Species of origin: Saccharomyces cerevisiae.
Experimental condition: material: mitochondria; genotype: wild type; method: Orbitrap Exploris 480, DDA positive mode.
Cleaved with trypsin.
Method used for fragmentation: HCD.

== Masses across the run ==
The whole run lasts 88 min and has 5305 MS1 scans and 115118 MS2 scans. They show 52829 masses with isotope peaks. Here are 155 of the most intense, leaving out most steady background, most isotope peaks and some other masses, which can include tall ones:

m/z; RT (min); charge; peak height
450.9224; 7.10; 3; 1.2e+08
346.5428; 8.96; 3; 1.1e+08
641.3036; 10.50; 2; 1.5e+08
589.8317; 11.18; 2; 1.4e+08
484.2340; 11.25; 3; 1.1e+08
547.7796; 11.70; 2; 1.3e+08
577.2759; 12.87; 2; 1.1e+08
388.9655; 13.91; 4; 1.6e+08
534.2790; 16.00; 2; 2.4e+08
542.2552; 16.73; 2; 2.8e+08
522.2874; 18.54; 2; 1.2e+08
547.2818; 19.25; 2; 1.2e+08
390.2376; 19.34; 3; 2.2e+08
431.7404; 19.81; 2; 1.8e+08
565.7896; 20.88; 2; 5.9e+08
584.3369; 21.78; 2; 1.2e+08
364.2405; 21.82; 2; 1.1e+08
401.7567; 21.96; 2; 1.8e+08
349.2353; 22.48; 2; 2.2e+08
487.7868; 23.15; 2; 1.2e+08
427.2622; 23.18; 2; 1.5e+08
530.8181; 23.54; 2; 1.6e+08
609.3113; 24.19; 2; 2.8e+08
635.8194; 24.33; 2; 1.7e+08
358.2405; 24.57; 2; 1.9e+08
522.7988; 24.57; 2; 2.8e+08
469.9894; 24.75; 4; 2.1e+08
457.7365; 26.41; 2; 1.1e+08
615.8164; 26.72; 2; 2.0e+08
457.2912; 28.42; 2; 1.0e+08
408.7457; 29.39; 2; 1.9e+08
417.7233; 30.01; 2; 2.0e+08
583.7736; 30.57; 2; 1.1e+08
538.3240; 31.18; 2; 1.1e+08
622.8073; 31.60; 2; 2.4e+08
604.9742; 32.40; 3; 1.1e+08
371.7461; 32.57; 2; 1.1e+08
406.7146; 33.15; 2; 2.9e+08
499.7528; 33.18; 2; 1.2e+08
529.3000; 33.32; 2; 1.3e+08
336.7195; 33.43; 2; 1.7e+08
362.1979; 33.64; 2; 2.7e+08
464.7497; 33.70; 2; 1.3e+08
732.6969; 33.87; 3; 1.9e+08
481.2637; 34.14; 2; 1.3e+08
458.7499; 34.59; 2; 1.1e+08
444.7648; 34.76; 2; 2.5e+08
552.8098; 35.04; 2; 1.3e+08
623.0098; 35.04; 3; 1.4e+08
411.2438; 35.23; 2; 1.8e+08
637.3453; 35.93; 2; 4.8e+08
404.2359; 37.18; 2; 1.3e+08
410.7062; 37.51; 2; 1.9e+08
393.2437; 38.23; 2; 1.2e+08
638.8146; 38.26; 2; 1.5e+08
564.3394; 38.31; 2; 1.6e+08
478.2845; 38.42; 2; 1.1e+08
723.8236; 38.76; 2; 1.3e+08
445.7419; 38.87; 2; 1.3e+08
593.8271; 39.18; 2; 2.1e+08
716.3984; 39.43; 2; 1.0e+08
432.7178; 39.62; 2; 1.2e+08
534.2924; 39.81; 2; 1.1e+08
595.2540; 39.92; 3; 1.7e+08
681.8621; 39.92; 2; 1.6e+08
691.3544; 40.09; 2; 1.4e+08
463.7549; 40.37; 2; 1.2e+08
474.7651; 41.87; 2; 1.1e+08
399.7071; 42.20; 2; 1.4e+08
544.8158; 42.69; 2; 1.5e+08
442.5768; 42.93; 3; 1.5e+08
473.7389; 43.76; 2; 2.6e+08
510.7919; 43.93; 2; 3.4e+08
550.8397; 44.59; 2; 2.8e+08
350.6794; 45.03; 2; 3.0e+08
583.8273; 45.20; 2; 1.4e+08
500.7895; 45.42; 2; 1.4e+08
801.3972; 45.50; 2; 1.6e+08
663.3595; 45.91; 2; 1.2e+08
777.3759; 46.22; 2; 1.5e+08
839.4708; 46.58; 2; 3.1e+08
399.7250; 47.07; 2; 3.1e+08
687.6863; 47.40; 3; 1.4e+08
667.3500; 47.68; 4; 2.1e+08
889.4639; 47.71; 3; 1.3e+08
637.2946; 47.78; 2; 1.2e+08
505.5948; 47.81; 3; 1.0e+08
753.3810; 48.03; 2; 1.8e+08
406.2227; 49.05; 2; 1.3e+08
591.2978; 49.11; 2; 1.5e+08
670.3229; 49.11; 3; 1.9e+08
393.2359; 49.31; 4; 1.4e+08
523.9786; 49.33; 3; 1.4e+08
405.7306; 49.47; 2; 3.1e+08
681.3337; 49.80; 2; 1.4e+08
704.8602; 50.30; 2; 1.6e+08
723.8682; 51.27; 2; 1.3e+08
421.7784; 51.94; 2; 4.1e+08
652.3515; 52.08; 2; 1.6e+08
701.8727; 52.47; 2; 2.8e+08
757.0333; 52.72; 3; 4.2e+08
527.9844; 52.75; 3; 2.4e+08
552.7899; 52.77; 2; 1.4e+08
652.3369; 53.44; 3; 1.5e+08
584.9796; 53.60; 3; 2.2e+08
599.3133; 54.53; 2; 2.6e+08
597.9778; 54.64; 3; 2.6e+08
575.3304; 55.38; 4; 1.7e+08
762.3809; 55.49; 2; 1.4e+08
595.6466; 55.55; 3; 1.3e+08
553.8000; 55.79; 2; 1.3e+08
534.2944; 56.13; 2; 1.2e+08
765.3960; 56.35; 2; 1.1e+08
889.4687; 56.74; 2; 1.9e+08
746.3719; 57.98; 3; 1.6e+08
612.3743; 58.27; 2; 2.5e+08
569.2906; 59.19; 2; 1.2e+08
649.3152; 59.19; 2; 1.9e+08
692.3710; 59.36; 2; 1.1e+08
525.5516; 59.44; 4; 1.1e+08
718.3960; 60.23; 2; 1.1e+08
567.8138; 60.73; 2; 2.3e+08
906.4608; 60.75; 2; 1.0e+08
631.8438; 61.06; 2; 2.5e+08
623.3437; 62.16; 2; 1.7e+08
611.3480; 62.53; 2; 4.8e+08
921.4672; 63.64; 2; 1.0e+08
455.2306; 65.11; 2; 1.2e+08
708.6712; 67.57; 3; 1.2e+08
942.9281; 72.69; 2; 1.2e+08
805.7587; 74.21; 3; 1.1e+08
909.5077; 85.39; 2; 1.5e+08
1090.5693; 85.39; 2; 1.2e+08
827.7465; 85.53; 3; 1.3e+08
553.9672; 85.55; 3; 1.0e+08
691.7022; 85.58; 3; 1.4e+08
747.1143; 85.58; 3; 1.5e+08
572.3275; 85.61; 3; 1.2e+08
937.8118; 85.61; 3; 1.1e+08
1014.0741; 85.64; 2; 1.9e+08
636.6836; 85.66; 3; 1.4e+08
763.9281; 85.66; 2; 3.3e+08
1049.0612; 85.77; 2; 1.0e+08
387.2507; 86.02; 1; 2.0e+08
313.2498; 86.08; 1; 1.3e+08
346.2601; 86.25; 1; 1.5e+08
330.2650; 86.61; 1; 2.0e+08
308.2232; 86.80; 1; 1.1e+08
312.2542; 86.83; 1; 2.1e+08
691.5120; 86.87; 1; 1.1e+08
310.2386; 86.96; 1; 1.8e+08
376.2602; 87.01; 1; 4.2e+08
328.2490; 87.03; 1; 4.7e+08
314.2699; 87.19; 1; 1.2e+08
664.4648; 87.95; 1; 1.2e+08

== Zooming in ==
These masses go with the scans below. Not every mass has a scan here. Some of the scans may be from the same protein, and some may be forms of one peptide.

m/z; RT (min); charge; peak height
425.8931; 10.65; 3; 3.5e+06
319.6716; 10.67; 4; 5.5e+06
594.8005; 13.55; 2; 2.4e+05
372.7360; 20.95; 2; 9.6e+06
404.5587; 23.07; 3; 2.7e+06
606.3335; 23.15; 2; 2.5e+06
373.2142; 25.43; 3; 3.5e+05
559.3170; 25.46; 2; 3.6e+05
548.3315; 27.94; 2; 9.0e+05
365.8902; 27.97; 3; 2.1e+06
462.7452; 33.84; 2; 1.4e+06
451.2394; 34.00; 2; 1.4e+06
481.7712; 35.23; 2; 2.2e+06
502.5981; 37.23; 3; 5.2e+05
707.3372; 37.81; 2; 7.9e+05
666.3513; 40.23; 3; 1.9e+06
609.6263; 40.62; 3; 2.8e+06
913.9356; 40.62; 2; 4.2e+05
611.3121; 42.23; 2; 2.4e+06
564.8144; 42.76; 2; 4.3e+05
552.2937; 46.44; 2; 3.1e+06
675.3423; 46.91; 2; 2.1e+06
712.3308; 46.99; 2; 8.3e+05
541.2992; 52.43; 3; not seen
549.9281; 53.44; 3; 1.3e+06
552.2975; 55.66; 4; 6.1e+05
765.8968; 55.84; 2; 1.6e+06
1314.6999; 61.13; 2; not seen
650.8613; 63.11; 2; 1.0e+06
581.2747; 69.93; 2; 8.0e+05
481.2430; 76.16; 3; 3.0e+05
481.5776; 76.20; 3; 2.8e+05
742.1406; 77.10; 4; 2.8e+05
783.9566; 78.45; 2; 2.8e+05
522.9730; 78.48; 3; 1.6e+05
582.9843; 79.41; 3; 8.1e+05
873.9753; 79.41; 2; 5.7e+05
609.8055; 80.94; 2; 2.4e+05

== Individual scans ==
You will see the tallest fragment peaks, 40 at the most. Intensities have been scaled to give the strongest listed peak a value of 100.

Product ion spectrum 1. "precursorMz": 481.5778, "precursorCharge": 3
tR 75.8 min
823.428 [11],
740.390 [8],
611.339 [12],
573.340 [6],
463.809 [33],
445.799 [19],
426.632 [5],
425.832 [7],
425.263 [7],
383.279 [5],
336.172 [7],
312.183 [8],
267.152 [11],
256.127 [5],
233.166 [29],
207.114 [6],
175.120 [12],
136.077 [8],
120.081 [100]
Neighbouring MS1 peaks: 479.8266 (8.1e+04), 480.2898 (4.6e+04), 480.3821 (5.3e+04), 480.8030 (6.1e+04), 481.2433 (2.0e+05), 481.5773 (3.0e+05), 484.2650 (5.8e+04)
Ranked matches: {"FIFFM(ox)EWIHR isolated at M+1": 0.99}
From: Heme A synthase COX15 (COX15, P40086)
Marked peaks: 120.081 [F immonium], 175.120 [y1], 233.166 [a2], 312.183 [y2], 425.263 [y3], 611.339 [y4], 740.390 [y5], 823.428 [y6-64]

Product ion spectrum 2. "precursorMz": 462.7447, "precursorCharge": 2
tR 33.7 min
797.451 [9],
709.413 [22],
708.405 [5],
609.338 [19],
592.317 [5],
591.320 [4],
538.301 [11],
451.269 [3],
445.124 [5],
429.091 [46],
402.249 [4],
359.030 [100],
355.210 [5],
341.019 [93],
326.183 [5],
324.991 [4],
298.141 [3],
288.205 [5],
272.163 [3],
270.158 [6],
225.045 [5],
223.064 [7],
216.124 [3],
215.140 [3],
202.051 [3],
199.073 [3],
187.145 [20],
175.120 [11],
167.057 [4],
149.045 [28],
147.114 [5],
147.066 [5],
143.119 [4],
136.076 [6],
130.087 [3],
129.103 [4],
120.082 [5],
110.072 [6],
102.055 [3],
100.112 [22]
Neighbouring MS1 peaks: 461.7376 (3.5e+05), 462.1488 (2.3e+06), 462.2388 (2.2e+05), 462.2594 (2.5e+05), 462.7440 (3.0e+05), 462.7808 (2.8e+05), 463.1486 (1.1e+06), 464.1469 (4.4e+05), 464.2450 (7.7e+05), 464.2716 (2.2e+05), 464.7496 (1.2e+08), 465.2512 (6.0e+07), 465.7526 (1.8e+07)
Ranked matches: {"ESVASYLR": 0.99}
From: Protein ARG5,6, mitochondrial (ARG5,6, Q01217)
Marked peaks: 102.055 [a1], 136.076 [Y immonium], 175.120 [y1], 199.073 [b2-18], 288.205 [y2], 298.141 [b3-18], 451.269 [y3], 538.301 [y4], 592.317 [y5-17], 609.338 [y5], 708.405 [y6]

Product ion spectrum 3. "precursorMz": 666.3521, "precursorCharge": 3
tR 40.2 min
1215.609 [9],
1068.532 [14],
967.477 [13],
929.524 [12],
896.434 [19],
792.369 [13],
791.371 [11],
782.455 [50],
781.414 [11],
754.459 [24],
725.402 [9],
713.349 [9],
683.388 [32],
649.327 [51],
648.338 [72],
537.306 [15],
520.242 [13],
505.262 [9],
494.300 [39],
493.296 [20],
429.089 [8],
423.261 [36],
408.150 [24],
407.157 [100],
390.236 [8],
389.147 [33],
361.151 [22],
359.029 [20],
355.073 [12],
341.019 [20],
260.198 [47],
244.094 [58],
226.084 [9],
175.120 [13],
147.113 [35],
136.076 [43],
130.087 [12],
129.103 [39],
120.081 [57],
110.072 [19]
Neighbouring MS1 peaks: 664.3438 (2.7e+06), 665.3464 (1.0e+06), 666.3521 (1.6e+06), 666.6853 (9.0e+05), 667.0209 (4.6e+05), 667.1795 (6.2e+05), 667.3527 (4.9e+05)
Ranked matches: {"ARPITSGVFTADYLDKDK": 0.99}
From: Protein ARG5,6, mitochondrial (ARG5,6, Q01217)
Marked peaks: 120.081 [F immonium], 129.103 [y1-18], 130.087 [y1-17], 136.076 [Y immonium], 147.113 [y1], 390.236 [y3], 505.262 [y4], 649.327 [y11-17^2], 683.388 [b7], 754.459 [a8], 781.414 [y6], 782.455 [b8], 896.434 [y7], 929.524 [b9], 967.477 [y8], 1068.532 [y9], 1215.609 [y10]

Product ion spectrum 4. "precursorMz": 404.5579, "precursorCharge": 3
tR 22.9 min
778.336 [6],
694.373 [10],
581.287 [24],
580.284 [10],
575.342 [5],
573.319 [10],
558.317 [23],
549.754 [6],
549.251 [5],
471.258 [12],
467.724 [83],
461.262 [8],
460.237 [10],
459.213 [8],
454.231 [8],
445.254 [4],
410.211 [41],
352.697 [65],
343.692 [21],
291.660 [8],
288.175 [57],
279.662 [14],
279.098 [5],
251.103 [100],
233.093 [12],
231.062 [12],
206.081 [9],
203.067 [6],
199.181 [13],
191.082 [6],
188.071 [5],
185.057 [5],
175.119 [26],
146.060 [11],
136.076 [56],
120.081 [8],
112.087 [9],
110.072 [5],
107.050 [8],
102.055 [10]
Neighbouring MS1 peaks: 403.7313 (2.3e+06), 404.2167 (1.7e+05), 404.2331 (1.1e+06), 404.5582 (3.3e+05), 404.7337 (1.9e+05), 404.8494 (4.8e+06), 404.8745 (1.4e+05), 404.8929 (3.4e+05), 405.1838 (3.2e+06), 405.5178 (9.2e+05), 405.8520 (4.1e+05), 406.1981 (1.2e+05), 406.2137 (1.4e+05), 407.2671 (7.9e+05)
Ranked matches: {"KLDNPAIGPMR": 0.90}
From: Heme A synthase COX15 (COX15, P40086)
Marked peaks: 112.087 [R-17 immonium], 175.119 [y1], 454.231 [b4-17], 460.237 [y4], 471.258 [b4], 573.319 [y5]

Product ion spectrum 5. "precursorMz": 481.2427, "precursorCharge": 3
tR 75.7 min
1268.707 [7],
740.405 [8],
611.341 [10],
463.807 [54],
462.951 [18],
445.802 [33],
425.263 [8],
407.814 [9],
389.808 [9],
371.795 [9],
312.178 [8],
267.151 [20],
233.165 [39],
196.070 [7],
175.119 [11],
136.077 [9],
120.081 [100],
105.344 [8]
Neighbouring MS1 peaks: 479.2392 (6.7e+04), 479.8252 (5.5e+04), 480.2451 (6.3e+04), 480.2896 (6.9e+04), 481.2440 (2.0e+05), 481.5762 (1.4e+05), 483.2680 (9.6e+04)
Ranked matches: {"FIFFM(ox)EWIHR": 0.80}
From: Heme A synthase COX15 (COX15, P40086), if the peptide is right
Marked peaks: 120.081 [F immonium], 175.119 [y1], 233.165 [a2], 312.178 [y2], 425.263 [y3], 611.341 [y4]

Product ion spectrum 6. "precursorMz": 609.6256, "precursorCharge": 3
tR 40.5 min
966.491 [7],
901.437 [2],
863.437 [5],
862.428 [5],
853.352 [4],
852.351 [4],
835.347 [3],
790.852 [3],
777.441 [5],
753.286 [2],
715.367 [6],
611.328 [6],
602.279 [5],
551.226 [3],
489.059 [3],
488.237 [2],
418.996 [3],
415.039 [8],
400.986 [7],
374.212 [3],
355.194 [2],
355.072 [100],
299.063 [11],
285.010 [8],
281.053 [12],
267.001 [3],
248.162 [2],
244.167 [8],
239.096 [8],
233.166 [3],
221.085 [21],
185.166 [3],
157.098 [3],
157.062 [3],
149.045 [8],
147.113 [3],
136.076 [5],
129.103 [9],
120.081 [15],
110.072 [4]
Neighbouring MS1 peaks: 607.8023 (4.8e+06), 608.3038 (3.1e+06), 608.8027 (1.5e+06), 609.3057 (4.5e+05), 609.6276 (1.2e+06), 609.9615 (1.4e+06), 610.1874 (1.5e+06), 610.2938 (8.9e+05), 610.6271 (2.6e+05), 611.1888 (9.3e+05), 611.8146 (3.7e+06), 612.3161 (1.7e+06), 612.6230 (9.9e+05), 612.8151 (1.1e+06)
Ranked matches: {"SDPNHDSVIFLNDEPK": 0.99}
From: Tryptophan--tRNA ligase, mitochondrial (MSW1, P04803)
Marked peaks: 110.072 [H immonium], 120.081 [F immonium], 129.103 [y1-18], 147.113 [y1], 244.167 [y2], 355.194 [y3-18], 488.237 [y4], 551.226 [b5], 602.279 [y5], 715.367 [y6], 753.286 [b7], 852.351 [b8], 853.352 [b8 13C], 862.428 [y7]

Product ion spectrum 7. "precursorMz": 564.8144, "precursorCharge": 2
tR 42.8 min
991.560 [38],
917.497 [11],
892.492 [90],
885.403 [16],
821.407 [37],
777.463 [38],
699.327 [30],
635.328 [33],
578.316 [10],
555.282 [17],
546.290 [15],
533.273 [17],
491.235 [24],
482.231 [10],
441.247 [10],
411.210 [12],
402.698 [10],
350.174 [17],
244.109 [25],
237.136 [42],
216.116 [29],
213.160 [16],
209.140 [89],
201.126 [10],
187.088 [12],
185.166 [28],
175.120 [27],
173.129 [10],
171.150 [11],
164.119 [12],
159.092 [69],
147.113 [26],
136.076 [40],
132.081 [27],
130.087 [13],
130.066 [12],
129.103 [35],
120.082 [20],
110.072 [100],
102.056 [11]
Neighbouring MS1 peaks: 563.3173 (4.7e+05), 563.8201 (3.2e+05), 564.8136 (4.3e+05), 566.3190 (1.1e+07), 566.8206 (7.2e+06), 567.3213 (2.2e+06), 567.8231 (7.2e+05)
Ranked matches: {"HVN(deam)GALFTLR": 0.75}
From: Saccharolysin (PRD1, P25375), if the peptide is right
Marked peaks: 110.072 [H immonium], 120.082 [F immonium], 175.120 [y1], 209.140 [a2], 237.136 [b2], 777.463 [y7], 892.492 [y8], 991.560 [y9]

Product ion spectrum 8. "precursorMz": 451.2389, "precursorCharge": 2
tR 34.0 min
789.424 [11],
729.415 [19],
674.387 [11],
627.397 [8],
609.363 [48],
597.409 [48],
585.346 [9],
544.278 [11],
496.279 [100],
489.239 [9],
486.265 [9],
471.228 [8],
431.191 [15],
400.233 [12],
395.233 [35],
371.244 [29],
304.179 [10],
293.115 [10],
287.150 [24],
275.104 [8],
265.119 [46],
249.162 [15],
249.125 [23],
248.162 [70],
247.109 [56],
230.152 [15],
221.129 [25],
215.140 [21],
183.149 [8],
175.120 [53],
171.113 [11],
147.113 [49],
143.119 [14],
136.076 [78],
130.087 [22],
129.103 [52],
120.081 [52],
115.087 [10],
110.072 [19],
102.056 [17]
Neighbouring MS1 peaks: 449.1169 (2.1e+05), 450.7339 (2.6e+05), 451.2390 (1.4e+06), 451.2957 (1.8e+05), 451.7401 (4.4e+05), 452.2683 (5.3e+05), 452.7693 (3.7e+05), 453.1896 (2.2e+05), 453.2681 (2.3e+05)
Ranked matches: {"EYITFTK": 0.99}
From: Saccharolysin (PRD1, P25375)
Marked peaks: 102.056 [a1], 120.081 [F immonium], 129.103 [y1-18], 130.087 [y1-17], 136.076 [Y immonium], 147.113 [y1], 215.140 [int. IT], 221.129 [int. TF-28], 230.152 [y2-18], 248.162 [y2], 249.125 [int. TF], 265.119 [a2], 275.104 [b2-18], 293.115 [b2], 395.233 [y3], 489.239 [b4-18], 496.279 [y4], 609.363 [y5]

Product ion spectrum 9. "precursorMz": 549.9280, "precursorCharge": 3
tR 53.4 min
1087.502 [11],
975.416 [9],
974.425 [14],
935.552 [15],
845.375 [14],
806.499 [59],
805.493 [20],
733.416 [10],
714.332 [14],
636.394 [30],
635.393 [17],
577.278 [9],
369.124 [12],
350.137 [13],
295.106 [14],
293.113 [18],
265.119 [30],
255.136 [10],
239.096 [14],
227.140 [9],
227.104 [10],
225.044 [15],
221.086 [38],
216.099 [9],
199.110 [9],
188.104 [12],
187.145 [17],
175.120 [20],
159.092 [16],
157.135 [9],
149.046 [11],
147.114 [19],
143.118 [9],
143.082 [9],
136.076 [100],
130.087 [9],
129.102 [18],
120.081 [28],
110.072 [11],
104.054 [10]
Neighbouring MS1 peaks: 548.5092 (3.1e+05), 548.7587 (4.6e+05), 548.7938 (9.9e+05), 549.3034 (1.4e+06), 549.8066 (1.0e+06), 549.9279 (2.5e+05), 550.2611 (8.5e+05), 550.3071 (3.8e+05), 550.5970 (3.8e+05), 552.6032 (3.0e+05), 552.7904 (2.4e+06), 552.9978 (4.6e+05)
Ranked matches: {"NTMTLLEMHEWSR": 0.99}
From: Folylpolyglutamate synthase (MET7, Q08645)
Marked peaks: 104.054 [M immonium], 110.072 [H immonium], 159.092 [W immonium], 175.120 [y1], 188.104 [a2], 216.099 [b2], 577.278 [y4], 714.332 [y5], 845.375 [y6], 974.425 [y7], 1087.502 [y8]

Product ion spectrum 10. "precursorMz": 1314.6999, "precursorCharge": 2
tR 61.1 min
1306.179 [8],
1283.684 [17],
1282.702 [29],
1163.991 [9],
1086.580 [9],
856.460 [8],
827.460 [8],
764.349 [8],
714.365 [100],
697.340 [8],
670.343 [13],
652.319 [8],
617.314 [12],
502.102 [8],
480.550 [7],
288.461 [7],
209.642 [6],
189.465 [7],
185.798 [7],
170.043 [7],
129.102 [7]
Ranked matches: {"LTESGLSITEWKPVTGTLPPMNQK isolated at M+1": 0.60}
From: Heme A synthase COX15 (COX15, P40086), if the peptide is right
Marked peaks: 617.314 [y5], 670.343 [b7-18], 697.340 [y6-17], 714.365 [y6], 827.460 [y7], 1086.580 [y10], 1282.702 [y12]

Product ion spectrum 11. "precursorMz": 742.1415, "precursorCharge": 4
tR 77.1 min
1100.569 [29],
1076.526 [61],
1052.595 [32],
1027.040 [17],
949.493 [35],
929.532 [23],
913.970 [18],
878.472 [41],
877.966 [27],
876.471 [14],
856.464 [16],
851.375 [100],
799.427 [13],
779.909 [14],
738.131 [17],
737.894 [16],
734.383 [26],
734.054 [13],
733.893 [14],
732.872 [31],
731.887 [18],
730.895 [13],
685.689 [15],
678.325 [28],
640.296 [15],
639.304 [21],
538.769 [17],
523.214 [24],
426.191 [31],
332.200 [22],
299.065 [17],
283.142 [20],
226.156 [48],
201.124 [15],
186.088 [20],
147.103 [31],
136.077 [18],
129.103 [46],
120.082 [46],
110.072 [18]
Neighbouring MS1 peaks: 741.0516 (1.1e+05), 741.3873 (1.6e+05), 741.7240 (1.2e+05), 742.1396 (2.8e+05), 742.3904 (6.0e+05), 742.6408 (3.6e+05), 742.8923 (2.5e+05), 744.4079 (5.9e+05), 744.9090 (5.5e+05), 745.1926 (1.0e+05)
Ranked matches: {"QPGQELIFGVADLHAITVPKPDGEMFR": 0.90}
From: Tryptophan--tRNA ligase, mitochondrial (MSW1, P04803)
Marked peaks: 110.072 [H immonium], 120.082 [F immonium], 186.088 [int. GQ], 201.124 [int. TV], 226.156 [int. PK], 283.142 [b3], 426.191 [y7^2], 523.214 [b5-17], 538.769 [y9^2], 639.304 [y5], 730.895 [y13^2], 734.054 [y20^3], 734.383 [y20^3 13C], 737.894 [parent-17^4], 779.909 [b15-18^2], 799.427 [y14^2], 851.375 [y7], 1027.040 [y19^2], 1076.526 [y9], 1100.569 [y20^2]

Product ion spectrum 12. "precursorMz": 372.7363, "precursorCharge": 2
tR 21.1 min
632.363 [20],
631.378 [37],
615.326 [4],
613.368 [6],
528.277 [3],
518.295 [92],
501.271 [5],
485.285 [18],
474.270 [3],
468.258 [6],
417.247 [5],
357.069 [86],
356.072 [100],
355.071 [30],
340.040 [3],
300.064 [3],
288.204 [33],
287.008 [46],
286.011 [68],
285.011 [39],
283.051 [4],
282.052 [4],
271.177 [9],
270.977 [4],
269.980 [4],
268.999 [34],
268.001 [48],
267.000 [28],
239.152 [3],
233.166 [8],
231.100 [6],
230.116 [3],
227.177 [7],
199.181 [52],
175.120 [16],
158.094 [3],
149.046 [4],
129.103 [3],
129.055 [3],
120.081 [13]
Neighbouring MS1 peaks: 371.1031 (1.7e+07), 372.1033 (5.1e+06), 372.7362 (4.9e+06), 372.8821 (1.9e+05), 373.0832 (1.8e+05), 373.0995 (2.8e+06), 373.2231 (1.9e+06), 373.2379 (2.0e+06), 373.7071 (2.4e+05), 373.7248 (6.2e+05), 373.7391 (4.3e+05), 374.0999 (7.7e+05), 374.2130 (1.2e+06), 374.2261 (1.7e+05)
Ranked matches: no confident match

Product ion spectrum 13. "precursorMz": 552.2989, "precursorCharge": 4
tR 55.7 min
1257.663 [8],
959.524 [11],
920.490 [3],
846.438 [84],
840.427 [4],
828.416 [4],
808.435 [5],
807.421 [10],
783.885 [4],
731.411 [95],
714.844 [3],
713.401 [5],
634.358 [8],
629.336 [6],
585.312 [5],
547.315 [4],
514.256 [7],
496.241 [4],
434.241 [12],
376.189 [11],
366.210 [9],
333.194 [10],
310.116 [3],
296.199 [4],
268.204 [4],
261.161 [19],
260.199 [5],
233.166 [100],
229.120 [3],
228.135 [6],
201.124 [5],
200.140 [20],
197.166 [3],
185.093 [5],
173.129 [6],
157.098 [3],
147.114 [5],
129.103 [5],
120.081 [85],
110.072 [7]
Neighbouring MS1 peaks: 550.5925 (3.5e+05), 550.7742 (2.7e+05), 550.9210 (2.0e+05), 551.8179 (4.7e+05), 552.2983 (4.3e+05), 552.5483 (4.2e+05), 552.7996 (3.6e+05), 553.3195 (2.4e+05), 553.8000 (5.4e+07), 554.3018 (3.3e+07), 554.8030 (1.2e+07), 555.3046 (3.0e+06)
Ranked matches: {"NLVSLIN(deam)GHPYLEVAHVSSR": 0.75}
From: Protein ARG5,6, mitochondrial (ARG5,6, Q01217), if the peptide is right
Marked peaks: 110.072 [H immonium], 200.140 [a2], 228.135 [b2], 585.312 [y5], 629.336 [y11^2], 783.885 [y14^2], 840.427 [y15^2], 920.490 [b17-18^2], 1257.663 [y11]

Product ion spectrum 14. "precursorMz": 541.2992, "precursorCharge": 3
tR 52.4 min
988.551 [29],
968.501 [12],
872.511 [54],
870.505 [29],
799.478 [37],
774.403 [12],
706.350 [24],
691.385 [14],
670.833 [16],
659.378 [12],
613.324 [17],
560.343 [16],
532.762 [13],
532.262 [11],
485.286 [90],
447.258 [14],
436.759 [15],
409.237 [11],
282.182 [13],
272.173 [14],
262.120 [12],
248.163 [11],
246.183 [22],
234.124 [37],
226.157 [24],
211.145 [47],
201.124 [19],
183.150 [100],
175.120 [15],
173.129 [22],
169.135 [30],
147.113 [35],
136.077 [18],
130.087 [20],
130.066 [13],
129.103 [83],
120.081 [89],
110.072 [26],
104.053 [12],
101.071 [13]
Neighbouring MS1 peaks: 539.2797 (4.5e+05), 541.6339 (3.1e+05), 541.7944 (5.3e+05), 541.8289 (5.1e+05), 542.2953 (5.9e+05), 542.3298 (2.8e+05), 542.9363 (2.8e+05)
Ranked matches: {"NFFPKPVTMLAQTK": 0.99}
From: Tryptophan--tRNA ligase, mitochondrial (MSW1, P04803)
Marked peaks: 101.071 [Q immonium], 104.053 [M immonium], 120.081 [F immonium], 129.103 [y1-18], 130.087 [y1-17], 147.113 [y1], 234.124 [a2], 248.163 [y2], 262.120 [b2], 447.258 [y4], 560.343 [y5], 691.385 [y6], 988.551 [y9]

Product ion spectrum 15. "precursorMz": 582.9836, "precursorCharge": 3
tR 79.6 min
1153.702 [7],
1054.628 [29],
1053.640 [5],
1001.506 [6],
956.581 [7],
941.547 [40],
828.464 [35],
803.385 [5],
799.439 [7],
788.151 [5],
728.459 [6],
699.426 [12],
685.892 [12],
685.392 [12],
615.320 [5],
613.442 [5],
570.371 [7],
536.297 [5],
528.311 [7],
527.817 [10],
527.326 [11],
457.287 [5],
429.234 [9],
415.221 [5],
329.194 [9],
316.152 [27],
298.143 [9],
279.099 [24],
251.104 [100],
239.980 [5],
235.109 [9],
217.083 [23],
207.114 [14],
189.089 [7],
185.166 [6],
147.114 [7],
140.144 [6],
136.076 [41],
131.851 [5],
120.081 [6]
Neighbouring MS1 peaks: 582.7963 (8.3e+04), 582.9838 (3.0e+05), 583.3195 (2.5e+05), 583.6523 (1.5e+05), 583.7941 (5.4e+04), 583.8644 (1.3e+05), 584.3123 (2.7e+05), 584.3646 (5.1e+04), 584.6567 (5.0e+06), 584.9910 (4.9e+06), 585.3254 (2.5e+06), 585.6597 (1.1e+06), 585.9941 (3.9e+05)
Ranked matches: {"DYVSEVIIEELKGPR": 0.99}
From: Tryptophan--tRNA ligase, mitochondrial (MSW1, P04803)
Marked peaks: 136.076 [Y immonium], 189.089 [int. SE-28], 217.083 [int. SE], 251.104 [a2], 279.099 [b2], 298.143 [int. VSE-18], 316.152 [int. VSE], 329.194 [y3], 415.221 [int. VSEV], 429.234 [int. SEVI], 457.287 [y4], 527.817 [y9^2], 570.371 [y5], 685.392 [y12^2], 685.892 [y12^2 13C], 699.426 [y6], 828.464 [y7], 941.547 [y8], 1054.628 [y9], 1153.702 [y10]

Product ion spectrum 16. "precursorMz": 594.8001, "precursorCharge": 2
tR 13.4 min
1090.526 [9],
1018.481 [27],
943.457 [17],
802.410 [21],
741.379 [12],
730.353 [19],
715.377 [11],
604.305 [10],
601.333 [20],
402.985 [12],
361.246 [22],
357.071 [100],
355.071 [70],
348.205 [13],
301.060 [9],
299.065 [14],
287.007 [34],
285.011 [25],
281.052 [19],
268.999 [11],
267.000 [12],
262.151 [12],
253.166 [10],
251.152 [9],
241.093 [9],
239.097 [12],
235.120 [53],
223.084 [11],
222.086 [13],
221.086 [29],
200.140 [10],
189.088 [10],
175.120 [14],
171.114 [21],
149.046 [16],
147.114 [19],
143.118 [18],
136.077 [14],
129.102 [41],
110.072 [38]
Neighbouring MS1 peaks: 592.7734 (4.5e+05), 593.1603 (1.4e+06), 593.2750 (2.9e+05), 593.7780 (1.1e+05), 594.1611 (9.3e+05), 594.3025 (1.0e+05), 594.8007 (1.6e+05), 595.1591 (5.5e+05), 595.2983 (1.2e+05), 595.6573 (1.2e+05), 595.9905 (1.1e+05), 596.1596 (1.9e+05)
Ranked matches: {"VASESNPIESR": 0.99}
From: Heme A synthase COX15 (COX15, P40086)
Marked peaks: 143.118 [a2], 171.114 [b2], 175.120 [y1], 262.151 [y2], 601.333 [y5], 715.377 [y6], 802.410 [y7], 1018.481 [y9]

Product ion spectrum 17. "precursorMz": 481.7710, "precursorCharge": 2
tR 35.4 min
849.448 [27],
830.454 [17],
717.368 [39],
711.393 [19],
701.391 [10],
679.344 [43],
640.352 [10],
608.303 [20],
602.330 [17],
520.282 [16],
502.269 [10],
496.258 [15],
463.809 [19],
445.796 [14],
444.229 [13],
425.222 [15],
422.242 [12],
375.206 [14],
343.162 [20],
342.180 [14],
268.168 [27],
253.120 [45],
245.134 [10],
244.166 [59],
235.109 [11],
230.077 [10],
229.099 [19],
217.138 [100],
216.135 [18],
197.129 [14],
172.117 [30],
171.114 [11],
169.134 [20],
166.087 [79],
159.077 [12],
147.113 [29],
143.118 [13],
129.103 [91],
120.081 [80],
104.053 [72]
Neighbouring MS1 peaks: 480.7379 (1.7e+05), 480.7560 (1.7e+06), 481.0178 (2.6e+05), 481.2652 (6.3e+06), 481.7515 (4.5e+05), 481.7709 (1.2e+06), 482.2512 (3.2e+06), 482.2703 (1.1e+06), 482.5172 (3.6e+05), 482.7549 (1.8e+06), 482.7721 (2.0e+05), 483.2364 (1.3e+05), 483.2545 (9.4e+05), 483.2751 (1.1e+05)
Ranked matches: {"LGIAGEFQK": 0.99}
From: Folylpolyglutamate synthase (MET7, Q08645)
Marked peaks: 120.081 [F immonium], 129.103 [y1-18], 143.118 [a2], 147.113 [y1], 171.114 [b2], 422.242 [y3], 425.222 [y8^2], 608.303 [y5], 679.344 [y6], 849.448 [y8]

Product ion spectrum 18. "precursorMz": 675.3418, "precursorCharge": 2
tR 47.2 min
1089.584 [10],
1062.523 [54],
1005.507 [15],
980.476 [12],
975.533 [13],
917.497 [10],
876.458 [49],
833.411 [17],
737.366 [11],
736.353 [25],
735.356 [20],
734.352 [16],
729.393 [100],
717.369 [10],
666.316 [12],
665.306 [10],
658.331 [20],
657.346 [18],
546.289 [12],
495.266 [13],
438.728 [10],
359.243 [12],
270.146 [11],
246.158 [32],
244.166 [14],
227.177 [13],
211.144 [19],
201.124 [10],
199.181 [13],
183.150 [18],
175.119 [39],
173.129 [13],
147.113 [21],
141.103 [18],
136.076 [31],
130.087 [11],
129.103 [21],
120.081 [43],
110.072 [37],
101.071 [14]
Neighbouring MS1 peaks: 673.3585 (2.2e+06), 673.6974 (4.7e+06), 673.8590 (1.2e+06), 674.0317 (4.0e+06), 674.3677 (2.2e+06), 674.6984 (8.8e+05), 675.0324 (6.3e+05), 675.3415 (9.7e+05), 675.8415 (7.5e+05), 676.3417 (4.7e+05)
Ranked matches: {"SSIGEFPSADALR": 0.99}
From: Protein ARG5,6, mitochondrial (ARG5,6, Q01217)
Marked peaks: 120.081 [F immonium], 175.119 [y1], 270.146 [b3-18], 359.243 [y3], 438.728 [y8^2], 729.393 [y7], 876.458 [y8], 1005.507 [y9], 1062.523 [y10]

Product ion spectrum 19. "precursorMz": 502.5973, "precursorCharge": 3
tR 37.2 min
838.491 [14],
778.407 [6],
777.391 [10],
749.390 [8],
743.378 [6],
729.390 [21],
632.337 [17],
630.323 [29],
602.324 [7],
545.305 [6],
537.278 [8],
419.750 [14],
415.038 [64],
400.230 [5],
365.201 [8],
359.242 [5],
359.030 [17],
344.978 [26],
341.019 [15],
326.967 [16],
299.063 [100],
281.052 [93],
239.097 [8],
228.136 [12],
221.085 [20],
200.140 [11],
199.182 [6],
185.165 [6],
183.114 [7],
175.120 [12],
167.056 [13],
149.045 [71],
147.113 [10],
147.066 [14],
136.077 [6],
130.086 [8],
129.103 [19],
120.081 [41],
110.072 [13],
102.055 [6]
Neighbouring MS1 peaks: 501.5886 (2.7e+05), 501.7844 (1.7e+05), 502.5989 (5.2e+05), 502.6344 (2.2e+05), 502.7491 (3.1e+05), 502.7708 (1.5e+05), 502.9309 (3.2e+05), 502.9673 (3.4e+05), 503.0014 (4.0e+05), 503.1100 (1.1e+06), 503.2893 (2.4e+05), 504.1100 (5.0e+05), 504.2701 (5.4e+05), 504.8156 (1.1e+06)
Relative to scan 18, the neutral mass is about 156.10 Da heavier. Recurring here: that scan's y1, y3 and y7.
Ranked matches: {"RSSIGEFPSADALR": 0.90}
From: Protein ARG5,6, mitochondrial (ARG5,6, Q01217)
Marked peaks: 102.055 [E immonium], 120.081 [F immonium], 175.120 [y1], 359.242 [y3], 365.201 [y7^2], 545.305 [y5], 602.324 [a6], 630.323 [b6], 632.337 [y6], 729.390 [y7], 777.391 [b7]

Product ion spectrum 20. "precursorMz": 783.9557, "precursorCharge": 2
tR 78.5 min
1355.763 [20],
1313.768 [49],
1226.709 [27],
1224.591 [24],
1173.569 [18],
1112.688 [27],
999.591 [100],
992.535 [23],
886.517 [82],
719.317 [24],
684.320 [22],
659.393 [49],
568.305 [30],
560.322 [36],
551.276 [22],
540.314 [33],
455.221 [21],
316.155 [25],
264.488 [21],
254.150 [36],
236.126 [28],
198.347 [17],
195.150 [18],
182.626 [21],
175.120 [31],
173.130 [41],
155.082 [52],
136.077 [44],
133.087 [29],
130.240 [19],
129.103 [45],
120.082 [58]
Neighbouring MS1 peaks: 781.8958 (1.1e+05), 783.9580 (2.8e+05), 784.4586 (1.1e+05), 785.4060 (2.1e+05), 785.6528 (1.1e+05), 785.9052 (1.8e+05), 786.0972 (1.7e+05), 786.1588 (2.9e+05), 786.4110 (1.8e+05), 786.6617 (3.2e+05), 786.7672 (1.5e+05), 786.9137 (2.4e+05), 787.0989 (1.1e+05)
Ranked matches: {"PGVSNLINIVSGIQR": 0.99}
From: Tryptophan--tRNA ligase, mitochondrial (MSW1, P04803)
Marked peaks: 155.082 [b2], 175.120 [y1], 254.150 [b3], 455.221 [b5], 540.314 [a6], 551.276 [b6-17], 560.322 [y5], 568.305 [b6], 659.393 [y6], 886.517 [y8], 999.591 [y9], 1112.688 [y10], 1226.709 [y11], 1313.768 [y12]

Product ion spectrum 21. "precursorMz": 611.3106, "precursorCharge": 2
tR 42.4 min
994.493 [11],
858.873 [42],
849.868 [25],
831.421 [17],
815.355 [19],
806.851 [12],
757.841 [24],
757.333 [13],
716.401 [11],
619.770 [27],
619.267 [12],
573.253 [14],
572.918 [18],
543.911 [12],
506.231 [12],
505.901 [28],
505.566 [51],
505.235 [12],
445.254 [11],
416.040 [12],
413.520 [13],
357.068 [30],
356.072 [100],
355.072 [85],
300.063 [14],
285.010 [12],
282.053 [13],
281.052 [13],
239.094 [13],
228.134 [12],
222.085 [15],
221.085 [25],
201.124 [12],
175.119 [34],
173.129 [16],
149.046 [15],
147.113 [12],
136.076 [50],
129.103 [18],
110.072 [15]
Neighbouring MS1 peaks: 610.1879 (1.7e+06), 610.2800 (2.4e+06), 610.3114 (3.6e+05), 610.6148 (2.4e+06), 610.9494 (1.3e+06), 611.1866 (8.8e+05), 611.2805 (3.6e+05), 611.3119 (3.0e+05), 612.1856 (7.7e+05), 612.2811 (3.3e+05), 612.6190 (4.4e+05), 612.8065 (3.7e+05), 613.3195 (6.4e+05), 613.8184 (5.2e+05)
Ranked matches: {"GGLYDINDNLK": 0.90}
From: Saccharolysin (PRD1, P25375)
Marked peaks: 129.103 [y1-18], 136.076 [Y immonium], 147.113 [y1], 228.134 [b3], 506.231 [b5], 716.401 [y6], 831.421 [y7], 994.493 [y8]

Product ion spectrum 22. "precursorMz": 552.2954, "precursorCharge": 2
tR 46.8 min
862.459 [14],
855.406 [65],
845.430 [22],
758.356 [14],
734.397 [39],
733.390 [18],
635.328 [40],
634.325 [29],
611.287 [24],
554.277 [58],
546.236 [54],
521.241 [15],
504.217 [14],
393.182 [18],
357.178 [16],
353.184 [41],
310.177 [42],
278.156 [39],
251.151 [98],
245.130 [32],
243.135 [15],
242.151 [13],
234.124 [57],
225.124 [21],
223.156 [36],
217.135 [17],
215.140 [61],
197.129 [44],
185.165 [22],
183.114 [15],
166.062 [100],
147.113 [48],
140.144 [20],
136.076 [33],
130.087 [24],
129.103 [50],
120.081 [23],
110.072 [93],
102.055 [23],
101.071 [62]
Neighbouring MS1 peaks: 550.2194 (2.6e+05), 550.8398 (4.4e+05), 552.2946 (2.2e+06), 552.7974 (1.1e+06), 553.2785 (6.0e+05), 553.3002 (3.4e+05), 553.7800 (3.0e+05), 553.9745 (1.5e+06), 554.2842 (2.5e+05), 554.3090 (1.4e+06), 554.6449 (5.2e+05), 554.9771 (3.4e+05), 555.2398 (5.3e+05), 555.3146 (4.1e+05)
Ranked matches: {"ELQVLQDMK": 0.99}
From: Saccharolysin (PRD1, P25375)
Marked peaks: 101.071 [Q immonium], 102.055 [a1], 129.103 [y1-18], 130.087 [y1-17], 147.113 [y1], 215.140 [a2], 225.124 [b2-18], 243.135 [b2], 278.156 [y2], 353.184 [b3-18], 357.178 [int. LQD], 393.182 [y3], 504.217 [y4-17], 521.241 [y4], 634.325 [y5], 733.390 [y6]

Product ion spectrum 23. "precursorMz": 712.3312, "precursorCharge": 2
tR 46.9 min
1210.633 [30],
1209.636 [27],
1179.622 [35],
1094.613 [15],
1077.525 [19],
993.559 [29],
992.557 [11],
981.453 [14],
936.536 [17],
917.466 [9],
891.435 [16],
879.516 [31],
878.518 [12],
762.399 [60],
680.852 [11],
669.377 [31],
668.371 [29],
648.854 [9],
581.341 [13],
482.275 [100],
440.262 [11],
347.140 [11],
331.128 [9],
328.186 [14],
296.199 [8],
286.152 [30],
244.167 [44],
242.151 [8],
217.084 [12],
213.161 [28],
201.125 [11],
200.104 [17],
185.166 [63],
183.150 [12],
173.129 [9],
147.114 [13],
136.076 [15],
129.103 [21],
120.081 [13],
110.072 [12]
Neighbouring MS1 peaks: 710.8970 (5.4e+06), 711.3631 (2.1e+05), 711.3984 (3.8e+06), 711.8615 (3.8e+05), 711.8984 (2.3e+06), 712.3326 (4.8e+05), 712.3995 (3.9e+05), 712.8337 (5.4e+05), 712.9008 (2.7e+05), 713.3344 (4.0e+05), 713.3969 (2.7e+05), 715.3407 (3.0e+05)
Ranked matches: {"AQM(ox)WEPVYRPM": 0.75}
From: NAD-dependent malic enzyme, mitochondrial (MAE1, P36013), if the peptide is right
Marked peaks: 136.076 [Y immonium], 200.104 [b2], 347.140 [b3], 762.399 [y6], 891.435 [y7], 1077.525 [y8]

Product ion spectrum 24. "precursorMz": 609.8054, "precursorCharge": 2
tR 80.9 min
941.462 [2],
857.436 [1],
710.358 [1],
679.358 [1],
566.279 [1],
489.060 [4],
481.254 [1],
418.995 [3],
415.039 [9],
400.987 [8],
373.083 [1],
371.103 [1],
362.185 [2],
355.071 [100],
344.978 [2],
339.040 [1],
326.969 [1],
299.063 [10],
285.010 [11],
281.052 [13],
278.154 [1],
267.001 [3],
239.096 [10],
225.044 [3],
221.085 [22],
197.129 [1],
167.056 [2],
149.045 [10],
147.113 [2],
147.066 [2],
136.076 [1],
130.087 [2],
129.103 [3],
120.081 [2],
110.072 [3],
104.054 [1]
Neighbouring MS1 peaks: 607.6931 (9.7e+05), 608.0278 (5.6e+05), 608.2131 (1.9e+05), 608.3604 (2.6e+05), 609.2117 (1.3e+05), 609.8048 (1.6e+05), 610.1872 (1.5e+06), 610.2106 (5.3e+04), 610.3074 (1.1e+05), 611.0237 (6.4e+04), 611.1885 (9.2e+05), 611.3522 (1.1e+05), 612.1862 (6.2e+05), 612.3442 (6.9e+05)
Ranked matches: {"(pyro)-QLHFGLFDMK": 0.90}
From: Saccharolysin (PRD1, P25375)
Marked peaks: 104.054 [M immonium], 110.072 [H immonium], 120.081 [F immonium], 129.103 [y1-18], 130.087 [y1-17], 147.113 [y1], 197.129 [a2], 278.154 [y2], 362.185 [b3], 566.279 [b5], 679.358 [b6], 710.358 [y6], 857.436 [y7], 941.462 [b8]

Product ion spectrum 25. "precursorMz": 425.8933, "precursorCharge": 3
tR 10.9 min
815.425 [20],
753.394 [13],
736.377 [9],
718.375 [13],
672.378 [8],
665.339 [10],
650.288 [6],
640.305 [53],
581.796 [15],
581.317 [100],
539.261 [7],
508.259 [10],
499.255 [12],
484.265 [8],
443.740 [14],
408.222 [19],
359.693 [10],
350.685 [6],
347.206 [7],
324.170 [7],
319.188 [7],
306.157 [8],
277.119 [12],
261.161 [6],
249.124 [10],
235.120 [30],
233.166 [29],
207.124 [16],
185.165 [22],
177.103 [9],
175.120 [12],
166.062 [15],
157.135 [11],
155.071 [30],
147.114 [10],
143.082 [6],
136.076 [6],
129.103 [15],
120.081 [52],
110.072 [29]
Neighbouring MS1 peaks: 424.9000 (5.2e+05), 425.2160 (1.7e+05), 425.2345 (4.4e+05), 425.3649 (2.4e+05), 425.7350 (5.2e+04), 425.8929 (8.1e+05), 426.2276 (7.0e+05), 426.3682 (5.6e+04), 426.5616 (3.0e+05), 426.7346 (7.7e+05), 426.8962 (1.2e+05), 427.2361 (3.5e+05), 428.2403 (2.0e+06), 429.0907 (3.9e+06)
Ranked matches: {"IFEAPHPHATR": 0.99}
From: NAD-dependent malic enzyme, mitochondrial (MAE1, P36013)
Marked peaks: 110.072 [H immonium], 120.081 [F immonium], 175.120 [y1], 207.124 [int. PH-28], 233.166 [a2], 235.120 [int. PH], 249.124 [int. FE-28], 261.161 [b2], 277.119 [int. FE], 306.157 [int. APH], 347.206 [y3], 350.685 [y6-18^2], 359.693 [y6^2], 408.222 [y7^2], 443.740 [y8^2], 484.265 [y4], 499.255 [y9-18^2], 508.259 [y9^2], 581.317 [y5], 581.796 [y10^2], 718.375 [y6], 815.425 [y7]

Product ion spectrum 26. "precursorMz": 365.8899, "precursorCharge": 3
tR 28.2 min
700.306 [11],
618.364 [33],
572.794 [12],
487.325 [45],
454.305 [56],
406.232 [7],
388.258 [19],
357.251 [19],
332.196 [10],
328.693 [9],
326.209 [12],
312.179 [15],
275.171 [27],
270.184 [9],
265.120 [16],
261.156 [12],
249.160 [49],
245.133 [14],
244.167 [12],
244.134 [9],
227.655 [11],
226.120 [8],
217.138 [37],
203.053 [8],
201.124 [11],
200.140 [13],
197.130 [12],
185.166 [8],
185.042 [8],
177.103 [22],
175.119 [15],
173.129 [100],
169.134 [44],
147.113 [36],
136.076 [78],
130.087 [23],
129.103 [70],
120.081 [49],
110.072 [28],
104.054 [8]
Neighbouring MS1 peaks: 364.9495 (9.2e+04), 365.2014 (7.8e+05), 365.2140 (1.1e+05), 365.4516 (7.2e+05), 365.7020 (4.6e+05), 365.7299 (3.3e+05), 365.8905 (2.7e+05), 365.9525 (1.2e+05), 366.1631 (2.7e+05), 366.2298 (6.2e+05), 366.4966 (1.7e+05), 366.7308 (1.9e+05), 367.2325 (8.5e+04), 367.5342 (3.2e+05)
Ranked matches: {"LNIVHITGTK": 0.90}
From: Folylpolyglutamate synthase (MET7, Q08645)
Marked peaks: 110.072 [H immonium], 129.103 [y1-18], 130.087 [y1-17], 147.113 [y1], 200.140 [a2], 328.693 [y6^2], 406.232 [y4]

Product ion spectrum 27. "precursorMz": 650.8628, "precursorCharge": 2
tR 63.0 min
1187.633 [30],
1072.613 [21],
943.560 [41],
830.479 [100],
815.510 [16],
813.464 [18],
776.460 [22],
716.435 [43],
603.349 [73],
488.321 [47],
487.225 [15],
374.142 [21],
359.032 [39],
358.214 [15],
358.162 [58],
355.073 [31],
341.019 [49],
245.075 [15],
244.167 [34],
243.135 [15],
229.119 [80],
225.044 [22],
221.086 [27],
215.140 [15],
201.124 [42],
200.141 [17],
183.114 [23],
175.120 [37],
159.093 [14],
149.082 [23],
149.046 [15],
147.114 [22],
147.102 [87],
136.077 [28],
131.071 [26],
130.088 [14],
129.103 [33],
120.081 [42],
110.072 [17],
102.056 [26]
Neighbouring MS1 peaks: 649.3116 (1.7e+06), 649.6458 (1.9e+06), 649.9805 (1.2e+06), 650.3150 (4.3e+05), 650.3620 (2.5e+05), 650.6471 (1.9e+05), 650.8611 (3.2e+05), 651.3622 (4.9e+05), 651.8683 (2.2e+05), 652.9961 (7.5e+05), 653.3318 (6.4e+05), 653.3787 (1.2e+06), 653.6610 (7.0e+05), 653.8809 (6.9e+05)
Ranked matches: {"LDELNIDLSLR": 0.99}
From: Saccharolysin (PRD1, P25375)
Marked peaks: 102.056 [E immonium], 175.120 [y1], 201.124 [a2], 215.140 [int. EL-28], 229.119 [b2], 243.135 [int. EL], 358.162 [b3], 358.214 [y3-17], 488.321 [y4], 603.349 [y5], 716.435 [y6], 830.479 [y7], 943.560 [y8], 1072.613 [y9], 1187.633 [y10]

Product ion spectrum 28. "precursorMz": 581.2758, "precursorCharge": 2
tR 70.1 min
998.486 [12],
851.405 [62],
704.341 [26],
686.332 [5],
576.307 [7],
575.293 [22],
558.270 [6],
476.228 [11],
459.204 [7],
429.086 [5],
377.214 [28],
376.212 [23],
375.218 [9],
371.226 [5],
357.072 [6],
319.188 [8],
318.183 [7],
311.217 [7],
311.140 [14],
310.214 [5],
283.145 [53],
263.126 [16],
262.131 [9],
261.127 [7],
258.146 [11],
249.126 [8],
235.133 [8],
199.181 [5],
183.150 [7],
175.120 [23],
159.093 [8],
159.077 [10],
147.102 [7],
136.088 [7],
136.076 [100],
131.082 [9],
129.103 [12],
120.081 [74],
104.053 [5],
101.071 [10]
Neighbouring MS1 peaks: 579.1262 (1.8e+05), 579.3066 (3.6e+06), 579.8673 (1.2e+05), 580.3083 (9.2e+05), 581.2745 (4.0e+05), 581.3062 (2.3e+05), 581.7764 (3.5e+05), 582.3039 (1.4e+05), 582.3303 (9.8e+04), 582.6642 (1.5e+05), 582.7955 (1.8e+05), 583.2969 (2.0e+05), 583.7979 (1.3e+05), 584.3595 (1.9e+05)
Ranked matches: {"YFFEVWDR": 0.99}
From: Folylpolyglutamate synthase (MET7, Q08645)
Marked peaks: 120.081 [F immonium], 136.076 [Y immonium], 159.093 [W immonium], 175.120 [y1], 283.145 [a2], 311.140 [b2], 459.204 [y3-17], 476.228 [y3], 558.270 [y4-17], 575.293 [y4], 686.332 [y5-18], 704.341 [y5], 851.405 [y6], 998.486 [y7]

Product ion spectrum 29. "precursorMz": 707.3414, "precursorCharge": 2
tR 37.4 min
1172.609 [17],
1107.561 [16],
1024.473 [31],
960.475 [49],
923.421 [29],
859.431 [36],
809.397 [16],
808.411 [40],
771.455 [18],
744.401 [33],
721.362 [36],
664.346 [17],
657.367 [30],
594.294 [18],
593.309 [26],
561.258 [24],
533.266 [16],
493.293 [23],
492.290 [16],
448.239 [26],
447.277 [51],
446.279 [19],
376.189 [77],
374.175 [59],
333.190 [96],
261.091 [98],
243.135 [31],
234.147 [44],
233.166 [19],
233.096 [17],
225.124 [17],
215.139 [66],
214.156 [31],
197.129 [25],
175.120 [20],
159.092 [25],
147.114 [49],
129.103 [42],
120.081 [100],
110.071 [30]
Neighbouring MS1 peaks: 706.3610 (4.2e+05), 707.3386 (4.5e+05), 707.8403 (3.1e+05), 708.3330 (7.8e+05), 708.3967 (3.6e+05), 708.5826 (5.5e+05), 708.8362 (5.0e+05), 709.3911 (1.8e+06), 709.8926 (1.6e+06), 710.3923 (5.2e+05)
Ranked matches: {"ELFTDSGAGTM(ox)IR": 0.99}
From: Protein ARG5,6, mitochondrial (ARG5,6, Q01217)
Marked peaks: 120.081 [F immonium], 175.120 [y1], 215.139 [a2], 225.124 [b2-18], 243.135 [b2], 593.309 [y5], 657.367 [y7-64], 664.346 [y6], 721.362 [y7], 744.401 [y8-64], 808.411 [y8], 859.431 [y9-64], 923.421 [y9], 960.475 [y10-64], 1024.473 [y10]

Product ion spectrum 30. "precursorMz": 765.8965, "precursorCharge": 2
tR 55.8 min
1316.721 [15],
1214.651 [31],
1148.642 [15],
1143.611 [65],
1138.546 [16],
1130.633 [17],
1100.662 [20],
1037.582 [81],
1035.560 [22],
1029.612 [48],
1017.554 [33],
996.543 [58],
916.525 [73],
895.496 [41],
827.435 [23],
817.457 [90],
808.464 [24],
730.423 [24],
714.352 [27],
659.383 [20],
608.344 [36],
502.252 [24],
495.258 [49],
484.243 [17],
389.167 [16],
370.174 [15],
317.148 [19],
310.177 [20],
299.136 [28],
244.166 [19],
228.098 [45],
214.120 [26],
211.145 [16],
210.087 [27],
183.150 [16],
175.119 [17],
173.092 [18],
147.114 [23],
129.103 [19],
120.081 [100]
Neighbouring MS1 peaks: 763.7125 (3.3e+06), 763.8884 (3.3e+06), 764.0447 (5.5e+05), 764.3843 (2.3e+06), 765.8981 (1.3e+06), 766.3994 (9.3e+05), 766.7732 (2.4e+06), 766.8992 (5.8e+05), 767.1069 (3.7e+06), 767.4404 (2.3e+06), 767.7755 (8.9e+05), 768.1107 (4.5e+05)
Ranked matches: {"GSTAAFTSSILGQYK": 0.99}
From: Folylpolyglutamate synthase (MET7, Q08645)
Marked peaks: 120.081 [F immonium], 129.103 [y1-18], 147.114 [y1], 173.092 [int. TA], 228.098 [b3-18], 299.136 [b4-18], 310.177 [y2], 317.148 [b4], 370.174 [b5-18], 495.258 [y4], 608.344 [y5], 808.464 [y7], 895.496 [y8], 996.543 [y9], 1143.611 [y10], 1214.651 [y11]

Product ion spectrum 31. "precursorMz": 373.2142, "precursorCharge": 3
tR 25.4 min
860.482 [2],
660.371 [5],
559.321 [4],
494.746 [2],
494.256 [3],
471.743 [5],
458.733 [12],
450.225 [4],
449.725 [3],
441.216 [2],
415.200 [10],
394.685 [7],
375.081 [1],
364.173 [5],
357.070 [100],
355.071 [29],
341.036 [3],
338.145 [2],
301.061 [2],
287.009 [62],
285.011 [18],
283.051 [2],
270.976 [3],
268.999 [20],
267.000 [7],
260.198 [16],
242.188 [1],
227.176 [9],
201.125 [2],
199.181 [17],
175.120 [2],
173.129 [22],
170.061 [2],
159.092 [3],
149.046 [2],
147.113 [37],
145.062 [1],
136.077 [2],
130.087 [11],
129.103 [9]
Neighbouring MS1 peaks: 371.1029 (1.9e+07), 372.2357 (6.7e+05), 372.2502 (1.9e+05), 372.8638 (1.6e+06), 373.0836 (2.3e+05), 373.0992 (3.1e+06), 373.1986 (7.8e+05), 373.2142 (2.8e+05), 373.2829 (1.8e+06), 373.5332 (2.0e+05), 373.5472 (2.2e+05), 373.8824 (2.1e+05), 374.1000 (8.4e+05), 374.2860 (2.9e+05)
Ranked matches: {"GSLSIDEIRK": 0.90}
From: Protein ARG5,6, mitochondrial (ARG5,6, Q01217)
Marked peaks: 129.103 [y1-18], 130.087 [y1-17], 145.062 [b2], 147.113 [y1], 660.371 [y5], 860.482 [y7]

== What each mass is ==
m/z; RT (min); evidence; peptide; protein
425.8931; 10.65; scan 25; IFEAPHPHATR; MAE1
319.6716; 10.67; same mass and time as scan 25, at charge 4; IFEAPHPHATR; MAE1
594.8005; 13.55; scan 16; VASESNPIESR; COX15
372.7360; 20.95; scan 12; unlabelled; -
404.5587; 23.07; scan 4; KLDNPAIGPMR; COX15
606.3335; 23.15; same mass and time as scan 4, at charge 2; KLDNPAIGPMR; COX15
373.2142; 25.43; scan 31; GSLSIDEIRK; ARG5,6
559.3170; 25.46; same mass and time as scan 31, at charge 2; GSLSIDEIRK; ARG5,6
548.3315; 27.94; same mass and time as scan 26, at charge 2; LNIVHITGTK; MET7
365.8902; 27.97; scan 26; LNIVHITGTK; MET7
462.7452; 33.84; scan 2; ESVASYLR; ARG5,6
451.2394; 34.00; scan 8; EYITFTK; PRD1
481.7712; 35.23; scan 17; LGIAGEFQK; MET7
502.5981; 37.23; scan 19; RSSIGEFPSADALR; ARG5,6
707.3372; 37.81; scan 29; ELFTDSGAGTM(ox)IR; ARG5,6
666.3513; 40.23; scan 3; ARPITSGVFTADYLDKDK; ARG5,6
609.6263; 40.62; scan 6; SDPNHDSVIFLNDEPK; MSW1
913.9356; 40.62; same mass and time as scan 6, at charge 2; SDPNHDSVIFLNDEPK; MSW1
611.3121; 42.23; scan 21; GGLYDINDNLK; PRD1
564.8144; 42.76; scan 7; HVN(deam)GALFTLR (uncertain); PRD1, if the peptide is right
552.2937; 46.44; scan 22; ELQVLQDMK; PRD1
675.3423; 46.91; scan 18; SSIGEFPSADALR; ARG5,6
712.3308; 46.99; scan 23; AQM(ox)WEPVYRPM (uncertain); MAE1, if the peptide is right
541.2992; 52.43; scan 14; NFFPKPVTMLAQTK; MSW1
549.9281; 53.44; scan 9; NTMTLLEMHEWSR; MET7
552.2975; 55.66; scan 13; NLVSLIN(deam)GHPYLEVAHVSSR (uncertain); ARG5,6, if the peptide is right
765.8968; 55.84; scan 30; GSTAAFTSSILGQYK; MET7
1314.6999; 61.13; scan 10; LTESGLSITEWKPVTGTLPPMNQK isolated at M+1 (uncertain); COX15, if the peptide is right
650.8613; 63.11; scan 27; LDELNIDLSLR; PRD1
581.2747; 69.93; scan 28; YFFEVWDR; MET7
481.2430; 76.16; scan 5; FIFFM(ox)EWIHR (uncertain); COX15, if the peptide is right
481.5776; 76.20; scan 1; FIFFM(ox)EWIHR isolated at M+1; COX15
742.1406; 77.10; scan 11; QPGQELIFGVADLHAITVPKPDGEMFR; MSW1
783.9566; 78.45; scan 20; PGVSNLINIVSGIQR; MSW1
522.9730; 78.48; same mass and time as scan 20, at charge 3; PGVSNLINIVSGIQR; MSW1
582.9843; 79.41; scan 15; DYVSEVIIEELKGPR; MSW1
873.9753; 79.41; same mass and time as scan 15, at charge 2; DYVSEVIIEELKGPR; MSW1
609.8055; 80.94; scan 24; (pyro)-QLHFGLFDMK; PRD1

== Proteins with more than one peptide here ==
- Scans 1, 4 and 16: 3 peptides of Heme A synthase COX15 (COX15, P40086). These scans cover residues 69-79, 161-170 and 282-292 of its 486 residues. Scans 5 and 10 may belong here too.
- Scans 2, 3, 18, 19, 29 and 31: 6 peptides of Protein ARG5,6, mitochondrial (ARG5,6, Q01217). These scans cover residues 190-207, 337-349, 357-370, 384-391 and 769-778 of its 863 residues. Scan 13 may belong here too.
- Scans 6, 11, 14, 15 and 20: 5 peptides of Tryptophan--tRNA ligase, mitochondrial (MSW1, P04803). These scans cover residues 67-93, 220-233, 248-263, 289-303 and 324-338 of its 379 residues.
- Scans 8, 21, 22, 24 and 27: 5 peptides of Saccharolysin (PRD1, P25375). These scans cover residues 120-130, 204-210, 331-339, 583-592 and 682-692 of its 712 residues. Scan 7 may belong here too.
- Scans 9, 17, 26, 28 and 30: 5 peptides of Folylpolyglutamate synthase (MET7, Q08645). These scans cover residues 96-108, 120-129, 132-146, 182-189 and 326-334 of its 548 residues.